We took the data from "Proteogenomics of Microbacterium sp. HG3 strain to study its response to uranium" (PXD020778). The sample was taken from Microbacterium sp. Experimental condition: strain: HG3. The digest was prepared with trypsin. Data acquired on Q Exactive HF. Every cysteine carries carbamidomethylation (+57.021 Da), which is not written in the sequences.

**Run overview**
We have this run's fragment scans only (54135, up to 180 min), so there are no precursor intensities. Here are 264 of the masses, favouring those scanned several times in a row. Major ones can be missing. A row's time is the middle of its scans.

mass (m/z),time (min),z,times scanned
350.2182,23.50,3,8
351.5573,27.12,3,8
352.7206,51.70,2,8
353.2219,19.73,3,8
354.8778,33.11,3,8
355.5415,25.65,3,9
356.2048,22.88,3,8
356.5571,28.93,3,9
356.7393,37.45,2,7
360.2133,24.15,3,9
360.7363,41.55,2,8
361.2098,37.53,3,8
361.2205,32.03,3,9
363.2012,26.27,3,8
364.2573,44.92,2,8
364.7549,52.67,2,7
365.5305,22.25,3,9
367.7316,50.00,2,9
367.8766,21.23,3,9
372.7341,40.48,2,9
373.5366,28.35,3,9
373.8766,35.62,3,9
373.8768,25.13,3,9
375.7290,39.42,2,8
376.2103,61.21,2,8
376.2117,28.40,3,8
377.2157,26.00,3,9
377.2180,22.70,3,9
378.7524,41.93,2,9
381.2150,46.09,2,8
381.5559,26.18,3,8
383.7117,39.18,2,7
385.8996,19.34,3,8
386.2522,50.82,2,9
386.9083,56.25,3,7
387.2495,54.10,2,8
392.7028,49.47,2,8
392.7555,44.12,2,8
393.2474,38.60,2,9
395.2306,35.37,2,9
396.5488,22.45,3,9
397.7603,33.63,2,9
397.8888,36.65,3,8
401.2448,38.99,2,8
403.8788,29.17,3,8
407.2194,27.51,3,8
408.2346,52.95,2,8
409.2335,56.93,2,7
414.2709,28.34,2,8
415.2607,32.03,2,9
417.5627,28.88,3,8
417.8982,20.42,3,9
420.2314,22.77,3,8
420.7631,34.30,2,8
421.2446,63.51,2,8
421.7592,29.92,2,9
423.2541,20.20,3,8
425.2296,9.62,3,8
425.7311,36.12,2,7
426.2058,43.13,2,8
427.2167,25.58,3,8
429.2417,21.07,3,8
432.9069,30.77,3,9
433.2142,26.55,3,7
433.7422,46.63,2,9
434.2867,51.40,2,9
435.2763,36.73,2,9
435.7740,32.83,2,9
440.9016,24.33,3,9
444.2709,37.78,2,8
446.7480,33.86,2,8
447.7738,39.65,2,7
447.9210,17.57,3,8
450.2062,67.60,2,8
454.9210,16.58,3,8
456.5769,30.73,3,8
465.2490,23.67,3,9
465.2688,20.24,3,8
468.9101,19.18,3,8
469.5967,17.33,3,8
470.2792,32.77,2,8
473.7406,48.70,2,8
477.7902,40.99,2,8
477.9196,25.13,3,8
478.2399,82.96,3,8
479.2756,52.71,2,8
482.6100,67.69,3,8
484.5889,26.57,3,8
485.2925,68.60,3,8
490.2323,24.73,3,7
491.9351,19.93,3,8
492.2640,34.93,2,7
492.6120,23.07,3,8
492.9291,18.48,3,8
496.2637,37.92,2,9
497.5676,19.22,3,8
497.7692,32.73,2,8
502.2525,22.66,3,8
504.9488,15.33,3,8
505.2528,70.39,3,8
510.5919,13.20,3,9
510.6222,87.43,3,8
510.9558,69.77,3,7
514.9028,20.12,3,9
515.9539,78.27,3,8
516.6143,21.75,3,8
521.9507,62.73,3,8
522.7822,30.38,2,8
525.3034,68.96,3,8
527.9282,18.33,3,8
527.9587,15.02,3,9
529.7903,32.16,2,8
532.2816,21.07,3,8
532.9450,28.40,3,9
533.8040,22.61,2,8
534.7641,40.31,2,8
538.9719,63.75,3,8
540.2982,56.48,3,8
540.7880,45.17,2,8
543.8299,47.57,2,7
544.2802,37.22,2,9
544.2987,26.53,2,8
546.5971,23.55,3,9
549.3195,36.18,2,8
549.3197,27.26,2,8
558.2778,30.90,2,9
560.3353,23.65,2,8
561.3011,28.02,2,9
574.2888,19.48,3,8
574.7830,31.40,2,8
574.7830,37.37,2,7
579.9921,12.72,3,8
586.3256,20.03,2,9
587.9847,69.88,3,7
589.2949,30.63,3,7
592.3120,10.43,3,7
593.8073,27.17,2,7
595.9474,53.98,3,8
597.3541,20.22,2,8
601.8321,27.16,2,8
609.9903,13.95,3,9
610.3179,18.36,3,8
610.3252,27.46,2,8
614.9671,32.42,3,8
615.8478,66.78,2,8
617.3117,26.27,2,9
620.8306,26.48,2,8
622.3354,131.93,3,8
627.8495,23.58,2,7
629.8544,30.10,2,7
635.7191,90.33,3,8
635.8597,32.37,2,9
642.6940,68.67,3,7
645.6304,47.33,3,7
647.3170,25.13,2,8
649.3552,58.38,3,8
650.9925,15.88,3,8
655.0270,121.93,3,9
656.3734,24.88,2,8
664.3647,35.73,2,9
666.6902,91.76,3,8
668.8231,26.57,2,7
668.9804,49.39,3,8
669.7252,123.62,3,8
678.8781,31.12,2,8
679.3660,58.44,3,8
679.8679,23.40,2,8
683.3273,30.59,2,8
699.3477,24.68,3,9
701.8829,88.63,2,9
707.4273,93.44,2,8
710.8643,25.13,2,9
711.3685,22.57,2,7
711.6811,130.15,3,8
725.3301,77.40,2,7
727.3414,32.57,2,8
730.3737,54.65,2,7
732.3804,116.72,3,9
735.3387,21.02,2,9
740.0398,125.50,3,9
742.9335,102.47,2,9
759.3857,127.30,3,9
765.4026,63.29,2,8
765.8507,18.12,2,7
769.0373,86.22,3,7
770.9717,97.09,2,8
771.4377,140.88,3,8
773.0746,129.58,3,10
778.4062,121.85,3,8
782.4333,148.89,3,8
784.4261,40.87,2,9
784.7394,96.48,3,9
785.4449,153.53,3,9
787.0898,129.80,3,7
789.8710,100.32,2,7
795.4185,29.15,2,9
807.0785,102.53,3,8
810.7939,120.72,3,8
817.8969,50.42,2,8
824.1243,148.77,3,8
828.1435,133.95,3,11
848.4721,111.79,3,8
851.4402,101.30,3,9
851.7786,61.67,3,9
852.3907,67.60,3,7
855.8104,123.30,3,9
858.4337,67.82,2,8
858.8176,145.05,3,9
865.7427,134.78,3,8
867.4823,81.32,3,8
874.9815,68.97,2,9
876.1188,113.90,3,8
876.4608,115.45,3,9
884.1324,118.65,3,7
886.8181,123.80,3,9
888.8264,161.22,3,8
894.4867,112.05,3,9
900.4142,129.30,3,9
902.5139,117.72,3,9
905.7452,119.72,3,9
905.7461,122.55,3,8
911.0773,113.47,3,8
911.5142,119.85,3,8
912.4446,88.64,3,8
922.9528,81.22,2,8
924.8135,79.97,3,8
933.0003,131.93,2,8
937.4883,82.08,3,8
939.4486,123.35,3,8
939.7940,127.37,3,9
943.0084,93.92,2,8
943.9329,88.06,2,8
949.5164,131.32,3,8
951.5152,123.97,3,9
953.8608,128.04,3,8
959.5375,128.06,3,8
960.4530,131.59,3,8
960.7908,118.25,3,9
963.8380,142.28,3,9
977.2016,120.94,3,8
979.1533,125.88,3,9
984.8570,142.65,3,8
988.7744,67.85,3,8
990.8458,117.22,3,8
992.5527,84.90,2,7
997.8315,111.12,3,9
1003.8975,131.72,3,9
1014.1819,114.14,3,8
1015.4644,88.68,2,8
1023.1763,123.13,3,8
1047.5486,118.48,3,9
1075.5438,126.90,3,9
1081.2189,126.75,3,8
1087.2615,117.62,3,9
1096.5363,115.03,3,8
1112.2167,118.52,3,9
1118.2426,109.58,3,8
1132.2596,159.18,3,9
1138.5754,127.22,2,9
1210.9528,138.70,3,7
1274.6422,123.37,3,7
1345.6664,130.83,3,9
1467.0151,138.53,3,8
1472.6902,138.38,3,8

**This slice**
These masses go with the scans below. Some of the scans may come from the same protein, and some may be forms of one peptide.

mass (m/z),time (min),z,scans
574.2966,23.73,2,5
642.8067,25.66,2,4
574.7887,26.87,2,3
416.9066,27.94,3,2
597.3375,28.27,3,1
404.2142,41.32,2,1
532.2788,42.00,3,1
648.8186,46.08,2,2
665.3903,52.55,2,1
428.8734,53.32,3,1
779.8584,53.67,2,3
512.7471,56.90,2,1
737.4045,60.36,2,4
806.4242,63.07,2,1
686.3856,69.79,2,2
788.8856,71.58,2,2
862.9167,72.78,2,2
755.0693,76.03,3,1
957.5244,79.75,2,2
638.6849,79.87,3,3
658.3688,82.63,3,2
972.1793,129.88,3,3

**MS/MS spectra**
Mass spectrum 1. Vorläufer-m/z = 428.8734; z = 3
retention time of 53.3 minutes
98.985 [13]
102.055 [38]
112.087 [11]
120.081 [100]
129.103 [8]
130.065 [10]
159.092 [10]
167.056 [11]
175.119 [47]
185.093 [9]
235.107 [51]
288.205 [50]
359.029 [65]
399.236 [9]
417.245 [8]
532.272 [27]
Plausible peptides:
1. DFRFGEDELR as its M+1 isotope - 90%
From: Nicotinate phosphoribosyltransferase (DC432_04615, A0A2T7WT56, Microbacterium testaceum)
Annotation: 102.055: imm E | 112.087: imm R-NH3 | 120.081: imm F | 175.119: y1 | 235.107: a2 | 288.205: y2 | 399.236: y3-H2O | 417.245: y3 | 532.272: y4

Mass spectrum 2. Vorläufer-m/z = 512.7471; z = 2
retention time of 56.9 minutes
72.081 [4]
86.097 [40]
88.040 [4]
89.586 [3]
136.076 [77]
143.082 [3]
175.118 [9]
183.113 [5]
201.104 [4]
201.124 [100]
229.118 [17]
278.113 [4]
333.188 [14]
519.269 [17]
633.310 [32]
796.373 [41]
Plausible peptides:
1. DLYNWGTR - 99%
From: Lrp/AsnC family transcriptional regulator (NMQ05_15815, A0ACD4B518, Microbacterium maritypicum)
Annotation: 86.097: imm L/I | 88.040: a1 | 136.076: imm Y | 175.118: y1 | 201.124: a2 | 229.118: b2 | 278.113: internal YN | 333.188: y3 | 519.269: y4 | 633.310: y5 | 796.373: y6

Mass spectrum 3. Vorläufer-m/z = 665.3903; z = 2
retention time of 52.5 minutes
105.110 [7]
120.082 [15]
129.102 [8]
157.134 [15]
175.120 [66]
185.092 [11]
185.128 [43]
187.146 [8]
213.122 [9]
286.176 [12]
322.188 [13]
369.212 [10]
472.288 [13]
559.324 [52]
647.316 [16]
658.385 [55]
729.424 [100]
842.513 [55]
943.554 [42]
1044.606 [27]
Plausible peptides:
1. LATTTLAVSPSLR - 99%
Annotation: 157.134: a2 | 175.120: y1 | 185.092: internal SP | 185.128: b2 | 286.176: b3 | 369.212: b4-H2O | 472.288: y4 | 559.324: y5 | 658.385: y6 | 729.424: y7 | 842.513: y8 | 943.554: y9 | 1044.606: y10

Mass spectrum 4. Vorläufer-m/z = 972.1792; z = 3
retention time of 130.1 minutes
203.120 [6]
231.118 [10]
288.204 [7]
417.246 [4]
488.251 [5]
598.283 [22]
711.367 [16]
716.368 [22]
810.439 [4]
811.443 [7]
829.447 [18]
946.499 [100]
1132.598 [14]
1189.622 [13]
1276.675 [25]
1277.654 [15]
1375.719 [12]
Plausible peptides:
1. VMVESGLLPDGSLQLVSGSVPGLFDELR - 90%
Annotation: 203.120: a2 | 231.118: b2 | 288.204: y2 | 417.246: y3 | 598.283: internal PDGSLQ | 716.368: b7 | 811.443: b8-H2O | 829.447: b8 | 946.499: y8 | 1132.598: y10 | 1189.622: y11 | 1375.719: y13

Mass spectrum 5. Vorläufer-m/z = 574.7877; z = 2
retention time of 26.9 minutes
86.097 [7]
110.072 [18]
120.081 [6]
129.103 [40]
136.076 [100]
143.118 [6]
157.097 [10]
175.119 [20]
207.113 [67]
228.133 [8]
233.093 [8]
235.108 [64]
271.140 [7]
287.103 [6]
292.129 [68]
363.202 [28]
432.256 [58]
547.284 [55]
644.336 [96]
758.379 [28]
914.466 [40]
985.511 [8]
Plausible peptides:
1. YAGVNPN(deam)GSLR - 99%
From: Phosphoribosylformylglycinamidine synthase subunit PurQ (purQ, A0A4Y4B8N4, Microbacterium maritypicum)
Annotation: 86.097: imm L/I | 129.103: internal GV-CO | 136.076: imm Y | 157.097: internal GV | 175.119: y1 | 207.113: a2 | 228.133: internal AGV | 235.108: b2 | 271.140: internal GVN | 292.129: b3 | 432.256: y4 | 547.284: y5 | 644.336: y6 | 758.379: y7 | 914.466: y9 | 985.511: y10

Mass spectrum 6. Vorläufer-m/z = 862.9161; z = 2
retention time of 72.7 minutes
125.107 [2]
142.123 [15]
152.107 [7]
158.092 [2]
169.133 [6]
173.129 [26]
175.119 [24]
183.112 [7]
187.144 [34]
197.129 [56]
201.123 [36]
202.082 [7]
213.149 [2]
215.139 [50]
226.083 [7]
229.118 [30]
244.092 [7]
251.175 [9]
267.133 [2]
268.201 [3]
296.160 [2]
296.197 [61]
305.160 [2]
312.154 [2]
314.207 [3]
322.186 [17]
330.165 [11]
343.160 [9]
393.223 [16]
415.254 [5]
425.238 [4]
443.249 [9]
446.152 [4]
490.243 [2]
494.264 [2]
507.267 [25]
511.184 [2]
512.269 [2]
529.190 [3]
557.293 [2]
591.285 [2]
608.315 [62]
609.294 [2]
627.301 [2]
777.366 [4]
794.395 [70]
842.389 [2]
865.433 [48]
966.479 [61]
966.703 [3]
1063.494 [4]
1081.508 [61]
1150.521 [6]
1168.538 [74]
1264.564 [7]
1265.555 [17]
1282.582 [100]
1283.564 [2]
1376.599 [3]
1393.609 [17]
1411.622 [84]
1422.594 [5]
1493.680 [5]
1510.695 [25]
Plausible peptides:
1. LTVENSDTAWTNAFR - 99%
From: Phosphoribosylformylglycinamidine synthase subunit PurQ (purQ, A0A4Y4B8N4, Microbacterium maritypicum)
Annotation: 158.092: y1-NH3 | 173.129: internal TV-CO | 175.119: y1 | 183.112: internal TV-H2O | 187.144: a2 | 197.129: b2-H2O | 201.123: internal TV | 202.082: internal NS | 215.139: b2 | 226.083: internal EN-H2O | 229.118: internal VE | 244.092: internal EN | 296.197: b3-H2O | 305.160: y2-NH3 | 312.154: internal TVE-H2O | 314.207: b3 | 322.186: y2 | 330.165: internal TVE | 343.160: internal VEN | 393.223: y3 | 415.254: a4 | 425.238: b4-H2O | 443.249: b4 | 446.152: internal ENSD | 490.243: y4-NH3 | 507.267: y4 | 557.293: b5 | 591.285: y5-NH3 | 608.315: y5 | 627.301: b6-NH3 | 777.366: y6-NH3 | 794.395: y6 | 842.389: b8-H2O | 865.433: y7 | 966.479: y8 | 1063.494: y9-H2O | 1081.508: y9 | 1150.521: y10-H2O | 1168.538: y10 | 1264.564: y11-H2O | 1265.555: y11-NH3 | 1282.582: y11 | 1393.609: y12-H2O | 1411.622: y12 | 1510.695: y13

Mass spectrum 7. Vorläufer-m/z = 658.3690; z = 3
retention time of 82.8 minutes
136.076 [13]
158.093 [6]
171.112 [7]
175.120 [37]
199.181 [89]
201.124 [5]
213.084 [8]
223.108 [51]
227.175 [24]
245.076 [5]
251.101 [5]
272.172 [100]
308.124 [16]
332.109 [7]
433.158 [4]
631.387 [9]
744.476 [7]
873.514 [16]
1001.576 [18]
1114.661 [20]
Plausible peptides:
1. IITTSDEVLQELTNLKR - 90%
From: Flagellar hook protein FlgE (PWF71_04365, A0AAJ5VCW1, Microbacterium maritypicum)
Annotation: 158.093: y1-NH3 | 175.120: y1 | 199.181: a2 | 227.175: b2 | 245.076: internal DE | 332.109: internal SDE | 433.158: internal TSDE | 631.387: y5 | 744.476: y6 | 873.514: y7 | 1001.576: y8 | 1114.661: y9

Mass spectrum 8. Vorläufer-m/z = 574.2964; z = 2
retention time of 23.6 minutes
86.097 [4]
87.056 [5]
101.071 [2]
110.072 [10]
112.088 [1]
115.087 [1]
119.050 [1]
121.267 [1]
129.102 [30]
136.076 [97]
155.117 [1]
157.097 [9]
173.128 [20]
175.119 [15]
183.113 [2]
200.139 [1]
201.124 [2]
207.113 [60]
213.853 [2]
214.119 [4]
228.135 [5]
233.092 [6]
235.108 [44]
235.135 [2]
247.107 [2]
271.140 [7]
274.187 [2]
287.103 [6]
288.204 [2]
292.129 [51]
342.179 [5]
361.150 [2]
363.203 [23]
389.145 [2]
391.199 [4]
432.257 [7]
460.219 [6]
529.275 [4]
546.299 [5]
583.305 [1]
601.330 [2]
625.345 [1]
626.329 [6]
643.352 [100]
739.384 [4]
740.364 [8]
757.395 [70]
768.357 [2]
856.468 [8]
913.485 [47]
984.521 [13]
Compared with scan 5, this peptide measures about 0.98 Da lighter. The peaks in common include scan 5's b2, b3, y1 and y4. Moved by the same mass: scan 5's y5 to 546.299, y6 to 643.352, y7 to 757.395, y9 to 913.485, y10 to 984.521.
Plausible peptides:
1. YAGVNPNGSLR - 99%
From: Phosphoribosylformylglycinamidine synthase subunit PurQ (purQ, A0A4Y4B8N4, Microbacterium maritypicum)
Annotation: 86.097: imm L/I | 87.056: imm N | 112.088: imm R-NH3 | 129.102: internal GV-CO | 136.076: imm Y | 157.097: internal GV | 173.128: internal SL-CO | 175.119: y1 | 183.113: internal SL-H2O | 201.124: internal SL | 207.113: a2 | 214.119: internal VN | 228.135: internal AGV | 235.108: b2 | 271.140: internal GVN | 288.204: y2 | 292.129: b3 | 342.179: internal AGVN | 363.203: a4 | 391.199: b4 | 432.257: y4 | 529.275: y5-NH3 | 546.299: y5 | 625.345: y6-H2O | 626.329: y6-NH3 | 643.352: y6 | 739.384: y7-H2O | 740.364: y7-NH3 | 757.395: y7 | 856.468: y8 | 913.485: y9 | 984.521: y10

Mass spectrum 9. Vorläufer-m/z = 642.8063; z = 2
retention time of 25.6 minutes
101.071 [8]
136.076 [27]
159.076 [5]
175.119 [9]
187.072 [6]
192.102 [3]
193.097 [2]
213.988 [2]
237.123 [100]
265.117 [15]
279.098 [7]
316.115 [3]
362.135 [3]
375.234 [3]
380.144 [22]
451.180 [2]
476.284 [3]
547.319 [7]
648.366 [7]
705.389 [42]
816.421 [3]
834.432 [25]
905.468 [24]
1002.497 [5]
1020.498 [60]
Plausible peptides:
1. TYDAEGTATSLR - 99%
From: Flagellar hook protein FlgE (PWF71_04365, A0AAJ5VCW1, Microbacterium maritypicum)
Annotation: 136.076: imm Y | 159.076: internal GT | 175.119: y1 | 187.072: internal DA | 237.123: a2 | 265.117: b2 | 279.098: internal YD | 316.115: internal DAE | 362.135: b3-H2O | 375.234: y3 | 380.144: b3 | 451.180: b4 | 476.284: y4 | 547.319: y5 | 648.366: y6 | 705.389: y7 | 816.421: y8-H2O | 834.432: y8 | 905.468: y9 | 1002.497: y10-H2O | 1020.498: y10

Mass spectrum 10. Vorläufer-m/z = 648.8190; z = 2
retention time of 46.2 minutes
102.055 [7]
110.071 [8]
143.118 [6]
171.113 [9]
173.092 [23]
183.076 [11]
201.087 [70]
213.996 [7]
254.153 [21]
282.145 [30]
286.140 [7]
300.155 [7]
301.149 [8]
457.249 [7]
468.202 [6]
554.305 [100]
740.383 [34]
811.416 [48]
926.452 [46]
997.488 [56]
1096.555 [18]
Plausible peptides:
1. EAVADAWPRPNA - 99%
Annotation: 102.055: a1 | 143.118: internal AV-CO | 171.113: internal AV | 173.092: a2 | 183.076: b2-H2O | 201.087: b2 | 282.145: b3-H2O | 286.140: internal VAD | 300.155: b3 | 301.149: y3 | 457.249: y4 | 468.202: b5-H2O | 554.305: y5 | 740.383: y6 | 811.416: y7 | 926.452: y8 | 997.488: y9 | 1096.555: y10

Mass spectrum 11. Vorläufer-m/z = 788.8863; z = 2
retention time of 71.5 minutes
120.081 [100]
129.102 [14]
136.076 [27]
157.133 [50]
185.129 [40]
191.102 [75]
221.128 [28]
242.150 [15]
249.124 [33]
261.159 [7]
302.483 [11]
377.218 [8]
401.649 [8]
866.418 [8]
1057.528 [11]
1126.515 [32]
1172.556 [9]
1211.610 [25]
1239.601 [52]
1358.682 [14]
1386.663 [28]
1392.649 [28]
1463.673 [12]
Plausible peptides:
1. IAGYDTERGYLFTA - 99%
Annotation: 120.081: imm F | 136.076: imm Y | 157.133: a2 | 185.129: b2 | 191.102: y2 | 221.128: internal FT-CO | 242.150: b3 | 249.124: internal FT | 261.159: internal LF | 1057.528: y9 | 1126.515: b10 | 1172.556: y10 | 1211.610: a11 | 1239.601: b11 | 1386.663: b12 | 1392.649: y12 | 1463.673: y13

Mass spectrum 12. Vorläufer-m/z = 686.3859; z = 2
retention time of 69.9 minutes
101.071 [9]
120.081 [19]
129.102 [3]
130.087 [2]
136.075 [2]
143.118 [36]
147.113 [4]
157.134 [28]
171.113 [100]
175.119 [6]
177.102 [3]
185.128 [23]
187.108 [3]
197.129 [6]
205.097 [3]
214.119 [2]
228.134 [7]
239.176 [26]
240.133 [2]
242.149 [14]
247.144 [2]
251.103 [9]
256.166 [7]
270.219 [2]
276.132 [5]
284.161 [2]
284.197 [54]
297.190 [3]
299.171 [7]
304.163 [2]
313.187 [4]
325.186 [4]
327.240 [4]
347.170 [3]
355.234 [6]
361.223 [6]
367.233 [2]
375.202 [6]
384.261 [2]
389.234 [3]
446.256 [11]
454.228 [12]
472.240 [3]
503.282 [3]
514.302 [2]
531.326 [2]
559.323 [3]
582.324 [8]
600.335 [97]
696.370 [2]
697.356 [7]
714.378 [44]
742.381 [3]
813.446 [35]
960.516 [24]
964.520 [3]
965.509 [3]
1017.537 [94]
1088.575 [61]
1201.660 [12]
Plausible peptides:
1. VALAGFVNPGGLEK - 99%
From: Flagellar hook protein FlgE (PWF71_04365, A0AAJ5VCW1, Microbacterium maritypicum)
Annotation: 120.081: imm F | 129.102: y1-H2O | 130.087: y1-NH3 | 143.118: a2 | 147.113: y1 | 157.134: internal AL-CO | 171.113: b2 | 177.102: internal GF-CO | 185.128: internal AL | 205.097: internal GF | 214.119: internal VN | 228.134: internal GGL | 242.149: internal LAG | 247.144: internal FV | 256.166: internal ALA | 276.132: internal AGF | 284.197: b3 | 304.163: internal GFV | 313.187: internal ALAG | 325.186: internal PGGL | 327.240: a4 | 355.234: b4 | 375.202: internal AGFV | 446.256: y4 | 454.228: internal PGGLE | 503.282: y5 | 531.326: a6 | 559.323: b6 | 582.324: y6-H2O | 600.335: y6 | 696.370: y7-H2O | 697.356: y7-NH3 | 714.378: y7 | 813.446: y8 | 960.516: y9 | 1017.537: y10 | 1088.575: y11 | 1201.660: y12

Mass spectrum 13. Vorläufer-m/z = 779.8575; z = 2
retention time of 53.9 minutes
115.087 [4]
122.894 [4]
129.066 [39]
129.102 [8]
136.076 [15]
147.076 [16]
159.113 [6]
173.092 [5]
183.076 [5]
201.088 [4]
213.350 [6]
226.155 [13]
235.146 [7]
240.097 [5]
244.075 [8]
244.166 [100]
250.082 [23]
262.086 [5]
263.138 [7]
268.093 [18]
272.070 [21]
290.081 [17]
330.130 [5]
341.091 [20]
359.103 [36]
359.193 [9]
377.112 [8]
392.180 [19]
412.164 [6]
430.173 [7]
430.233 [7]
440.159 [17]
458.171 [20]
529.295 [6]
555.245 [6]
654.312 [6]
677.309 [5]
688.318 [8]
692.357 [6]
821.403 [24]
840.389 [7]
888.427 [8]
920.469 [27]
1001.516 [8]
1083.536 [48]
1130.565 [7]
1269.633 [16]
Plausible peptides:
1. ECSVYVEYVADPK - 99%
From: Pyruvate dehydrogenase [ubiquinone] (poxB, A0A4Y4B5I4, Microbacterium maritypicum)
Annotation: 129.102: y1-H2O | 136.076: imm Y | 226.155: y2-H2O | 235.146: internal VY-CO | 244.166: y2 | 262.086: a2 | 263.138: internal VY | 272.070: b2-H2O | 290.081: b2 | 359.103: b3-H2O | 359.193: y3 | 377.112: b3 | 392.180: internal YVE | 430.233: y4 | 458.171: b4-H2O | 529.295: y5 | 555.245: internal YVEY | 692.357: y6 | 821.403: y7 | 920.469: y8 | 1083.536: y9 | 1269.633: y11

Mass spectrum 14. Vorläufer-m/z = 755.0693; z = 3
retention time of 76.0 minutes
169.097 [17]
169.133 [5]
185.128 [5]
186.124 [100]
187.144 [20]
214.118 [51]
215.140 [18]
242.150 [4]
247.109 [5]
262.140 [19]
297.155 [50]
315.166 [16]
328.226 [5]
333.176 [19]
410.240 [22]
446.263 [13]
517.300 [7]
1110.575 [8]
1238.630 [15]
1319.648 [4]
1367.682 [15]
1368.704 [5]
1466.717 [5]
Plausible peptides:
1. NVTILAGAGVEGAHDEVIALADK - 90%
From: Pyruvate dehydrogenase [ubiquinone] (poxB, A0A4Y4B5I4, Microbacterium maritypicum)
Annotation: 185.128: internal LA | 186.124: a2 | 187.144: internal TI-CO | 214.118: b2 | 215.140: internal TI | 242.150: internal LAG | 262.140: y2 | 297.155: b3-H2O | 315.166: b3 | 333.176: y3 | 410.240: b4-H2O | 446.263: y4 | 517.300: y5 | 1110.575: y10 | 1238.630: y12 | 1367.682: y13

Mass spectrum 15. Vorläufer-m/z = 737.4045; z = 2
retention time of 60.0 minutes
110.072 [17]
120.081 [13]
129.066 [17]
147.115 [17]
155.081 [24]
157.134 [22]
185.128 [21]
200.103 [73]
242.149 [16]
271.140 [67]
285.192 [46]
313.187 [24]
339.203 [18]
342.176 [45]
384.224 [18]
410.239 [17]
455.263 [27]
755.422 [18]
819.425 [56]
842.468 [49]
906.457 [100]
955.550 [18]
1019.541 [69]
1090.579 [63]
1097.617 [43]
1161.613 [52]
Plausible peptides:
1. AGAIAALSPIM(ox)SEVK - 99%
From: Phosphoribosylformylglycinamidine synthase subunit PurQ (purQ, A0A4Y4B8N4, Microbacterium maritypicum)
Annotation: 129.066: b2 | 147.115: y1 | 157.134: internal AI-CO | 185.128: internal AI | 200.103: b3 | 242.149: internal GAI | 285.192: a4 | 313.187: b4 | 384.224: b5 | 455.263: b6 | 819.425: y7 | 906.457: y8 | 955.550: y9-CH4SO | 1019.541: y9 | 1090.579: y10 | 1097.617: y11-CH4SO | 1161.613: y11

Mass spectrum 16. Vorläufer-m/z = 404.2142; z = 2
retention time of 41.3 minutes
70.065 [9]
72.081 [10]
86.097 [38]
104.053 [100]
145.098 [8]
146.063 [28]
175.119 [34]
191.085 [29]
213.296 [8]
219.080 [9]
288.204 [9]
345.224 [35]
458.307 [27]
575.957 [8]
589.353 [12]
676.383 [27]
Plausible peptides:
1. MSMIGIR - 99%
From: Lrp/AsnC family transcriptional regulator (NMQ05_15815, A0ACD4B518, Microbacterium maritypicum)
Annotation: 86.097: imm L/I | 104.053: imm M | 175.119: y1 | 191.085: a2 | 219.080: b2 | 288.204: y2 | 345.224: y3 | 458.307: y4 | 589.353: y5 | 676.383: y6

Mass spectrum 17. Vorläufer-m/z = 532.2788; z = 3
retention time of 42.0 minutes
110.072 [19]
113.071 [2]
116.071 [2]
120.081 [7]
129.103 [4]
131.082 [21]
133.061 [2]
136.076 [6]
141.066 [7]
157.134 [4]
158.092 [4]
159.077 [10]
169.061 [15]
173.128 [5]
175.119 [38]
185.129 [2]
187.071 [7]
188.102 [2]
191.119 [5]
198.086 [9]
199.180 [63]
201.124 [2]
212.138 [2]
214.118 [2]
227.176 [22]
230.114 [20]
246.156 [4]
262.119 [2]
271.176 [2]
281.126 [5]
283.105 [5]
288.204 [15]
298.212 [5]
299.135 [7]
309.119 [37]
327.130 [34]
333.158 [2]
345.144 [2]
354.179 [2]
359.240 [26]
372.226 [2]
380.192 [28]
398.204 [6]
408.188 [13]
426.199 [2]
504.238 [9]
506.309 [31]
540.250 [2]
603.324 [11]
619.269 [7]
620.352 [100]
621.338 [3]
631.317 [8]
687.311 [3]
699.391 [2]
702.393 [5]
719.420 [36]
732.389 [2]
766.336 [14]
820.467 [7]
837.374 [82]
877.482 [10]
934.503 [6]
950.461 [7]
Plausible peptides:
1. (pyro)-QELSMPPAIEAAQVK - 30%
From: Pyruvate dehydrogenase [ubiquinone] (poxB, A0A4Y4B5I4, Microbacterium maritypicum), if the peptide is right
Annotation: 129.103: y1-H2O | 621.338: y12^2 | 766.336: b7 | 837.374: b8 | 950.461: b9

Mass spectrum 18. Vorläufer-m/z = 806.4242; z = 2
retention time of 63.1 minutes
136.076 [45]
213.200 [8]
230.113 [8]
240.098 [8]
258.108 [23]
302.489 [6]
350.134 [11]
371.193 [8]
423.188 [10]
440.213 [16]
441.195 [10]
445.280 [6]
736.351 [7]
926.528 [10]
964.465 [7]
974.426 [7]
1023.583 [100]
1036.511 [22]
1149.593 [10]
Plausible peptides:
1. QELSMPPAIEAAQVK - 90%
From: Pyruvate dehydrogenase [ubiquinone] (poxB, A0A4Y4B5I4, Microbacterium maritypicum)
Annotation: 230.113: a2 | 240.098: b2-H2O | 258.108: b2 | 371.193: b3 | 440.213: b4-H2O | 441.195: b4-NH3 | 445.280: y4 | 926.528: y9 | 1023.583: y10

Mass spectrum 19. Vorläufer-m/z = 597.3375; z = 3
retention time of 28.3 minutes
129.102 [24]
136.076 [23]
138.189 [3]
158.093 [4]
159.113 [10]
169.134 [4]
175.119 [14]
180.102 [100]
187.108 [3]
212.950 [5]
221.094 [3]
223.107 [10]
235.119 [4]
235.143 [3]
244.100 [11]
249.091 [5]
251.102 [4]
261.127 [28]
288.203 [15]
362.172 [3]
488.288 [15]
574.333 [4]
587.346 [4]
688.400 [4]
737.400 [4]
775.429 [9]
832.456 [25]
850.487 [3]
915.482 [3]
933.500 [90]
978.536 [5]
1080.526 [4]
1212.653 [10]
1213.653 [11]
Plausible peptides: no reliable match
Part of the spectrum fits: IM(ox)TGSTVAELR/2 at m/z 597.31, with 175.119: y1 | 261.127: b2 | 288.203: y2 | 362.172: b3 | 688.400: y6 | 775.429: y7 | 832.456: y8 | 933.500: y9

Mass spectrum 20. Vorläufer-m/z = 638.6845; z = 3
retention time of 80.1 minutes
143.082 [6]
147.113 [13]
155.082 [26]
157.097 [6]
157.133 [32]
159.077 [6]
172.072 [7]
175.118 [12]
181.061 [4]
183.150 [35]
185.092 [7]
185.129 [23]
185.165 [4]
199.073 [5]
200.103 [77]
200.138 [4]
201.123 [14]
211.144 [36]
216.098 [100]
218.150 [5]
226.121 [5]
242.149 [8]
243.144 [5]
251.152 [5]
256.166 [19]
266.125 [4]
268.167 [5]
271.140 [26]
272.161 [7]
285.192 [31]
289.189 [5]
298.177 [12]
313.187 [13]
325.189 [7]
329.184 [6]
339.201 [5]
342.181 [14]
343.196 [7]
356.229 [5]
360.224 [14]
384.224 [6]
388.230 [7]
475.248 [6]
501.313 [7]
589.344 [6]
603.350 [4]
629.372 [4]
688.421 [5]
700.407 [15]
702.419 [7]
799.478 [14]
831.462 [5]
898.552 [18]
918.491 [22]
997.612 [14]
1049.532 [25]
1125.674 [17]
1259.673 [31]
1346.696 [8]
Relative to scan 15, this peptide measures about 440.24 Da heavier. Shared peaks include scan 15's b3, b4, b5 and y1. Shifted by that mass: that scan's y7 to 1259.673 (y12 here), y8 to 1346.696 (y13 here).
Plausible peptides:
1. AGAIAALSPIMSEVKDAAAK - 99%
From: Phosphoribosylformylglycinamidine synthase subunit PurQ (purQ, A0A4Y4B8N4, Microbacterium maritypicum)
Annotation: 147.113: y1 | 200.103: b3 | 200.138: y2-H2O | 201.123: y2-NH3 | 218.150: y2 | 242.149: internal GAI | 256.166: internal AIA | 272.161: y3-NH3 | 285.192: a4 | 289.189: y3 | 298.177: internal LSP | 313.187: b4 | 343.196: y4-NH3 | 356.229: a5 | 360.224: y4 | 384.224: b5 | 475.248: y5 | 603.350: y6 | 702.419: y7 | 831.462: y8 | 918.491: y9 | 1049.532: y10 | 1259.673: y12 | 1346.696: y13
Likely also present: TNIPLIHQVVVAQLAAAR/3 at m/z 638.71, with 175.118: y1 | 216.098: b2 | 329.184: b3 | 388.230: y4 | 501.313: y5 | 629.372: y6 | 700.407: y7 | 799.478: y8 | 898.552: y9 | 997.612: y10 | 1125.674: y11

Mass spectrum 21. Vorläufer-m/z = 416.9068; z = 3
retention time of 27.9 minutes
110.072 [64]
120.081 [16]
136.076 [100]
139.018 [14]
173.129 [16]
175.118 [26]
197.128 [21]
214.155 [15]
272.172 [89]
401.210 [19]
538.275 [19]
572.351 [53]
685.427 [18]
Plausible peptides:
1. QLIAATIHEPR - 90%
From: ABC transporter ATP-binding protein (MLI01_09770, A0A4Y4B5X5, Microbacterium maritypicum)
Annotation: 110.072: imm H | 175.118: y1 | 214.155: a2 | 272.172: y2 | 401.210: y3 | 538.275: y4

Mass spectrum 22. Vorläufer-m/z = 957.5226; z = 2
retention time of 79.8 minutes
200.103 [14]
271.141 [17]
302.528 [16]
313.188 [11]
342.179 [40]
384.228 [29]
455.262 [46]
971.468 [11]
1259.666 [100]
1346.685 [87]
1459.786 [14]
Same neutral mass as scan 20, in a different charge state and at about the same time. The peaks in common include that scan's b3, b4, b5, y12 and y13.
Plausible peptides:
1. AGAIAALSPIMSEVKDAAAK - 90%
From: Phosphoribosylformylglycinamidine synthase subunit PurQ (purQ, A0A4Y4B8N4, Microbacterium maritypicum)
Annotation: 200.103: b3 | 313.188: b4 | 384.228: b5 | 455.262: b6 | 1259.666: y12 | 1346.685: y13 | 1459.786: y14

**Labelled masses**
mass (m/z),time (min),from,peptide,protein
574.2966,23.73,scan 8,YAGVNPNGSLR,purQ
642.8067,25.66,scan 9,TYDAEGTATSLR,Flagellar hook protein FlgE (A0AAJ5VCW1)
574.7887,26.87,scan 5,YAGVNPN(deam)GSLR,purQ
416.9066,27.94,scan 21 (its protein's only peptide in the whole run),QLIAATIHEPR,ABC transporter ATP-binding protein (A0A4Y4B5X5) (rests on one peptide)
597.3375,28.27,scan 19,not assigned,-
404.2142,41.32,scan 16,MSMIGIR,Lrp/AsnC family transcriptional regulator (A0ACD4B518)
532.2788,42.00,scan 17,(pyro)-QELSMPPAIEAAQVK (only a guess),"poxB, if the peptide is right"
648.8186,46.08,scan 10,EAVADAWPRPNA,-
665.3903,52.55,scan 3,LATTTLAVSPSLR,-
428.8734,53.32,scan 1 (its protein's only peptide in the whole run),DFRFGEDELR as its M+1 isotope,Nicotinate phosphoribosyltransferase (A0A2T7WT56) (rests on one peptide)
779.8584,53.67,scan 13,ECSVYVEYVADPK,poxB
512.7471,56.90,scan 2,DLYNWGTR,Lrp/AsnC family transcriptional regulator (A0ACD4B518)
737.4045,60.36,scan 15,AGAIAALSPIM(ox)SEVK,purQ
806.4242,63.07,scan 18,QELSMPPAIEAAQVK,poxB
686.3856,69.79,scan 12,VALAGFVNPGGLEK,Flagellar hook protein FlgE (A0AAJ5VCW1)
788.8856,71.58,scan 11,IAGYDTERGYLFTA,-
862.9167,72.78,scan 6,LTVENSDTAWTNAFR,purQ
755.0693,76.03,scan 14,NVTILAGAGVEGAHDEVIALADK,poxB
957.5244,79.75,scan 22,AGAIAALSPIMSEVKDAAAK,purQ
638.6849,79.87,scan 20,AGAIAALSPIMSEVKDAAAK,purQ
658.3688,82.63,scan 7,IITTSDEVLQELTNLKR,Flagellar hook protein FlgE (A0AAJ5VCW1)
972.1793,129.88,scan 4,VMVESGLLPDGSLQLVSGSVPGLFDELR,-

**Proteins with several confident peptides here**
- Scans 2 and 16: 2 peptides of Lrp/AsnC family transcriptional regulator (NMQ05_15815, A0ACD4B518, Microbacterium maritypicum). These scans cover residues 72-78 and 148-155 of its 155 residues.
- Scans 5, 6, 8, 15, 20 and 22: 4 peptides of Phosphoribosylformylglycinamidine synthase subunit PurQ (purQ, A0A4Y4B8N4, Microbacterium maritypicum). These scans cover residues 60-79, 118-132 and 168-178 of its 235 residues.
- Scans 7, 9 and 12: 3 peptides of Flagellar hook protein FlgE (PWF71_04365, A0AAJ5VCW1, Microbacterium maritypicum). These scans cover residues 191-202, 297-310 and 370-386 of its 386 residues.
- Scans 13, 14 and 18: 3 peptides of Pyruvate dehydrogenase [ubiquinone] (poxB, A0A4Y4B5I4, Microbacterium maritypicum). These scans cover residues 122-134, 201-223 and 530-544 of its 574 residues. Scan 17 may belong here too.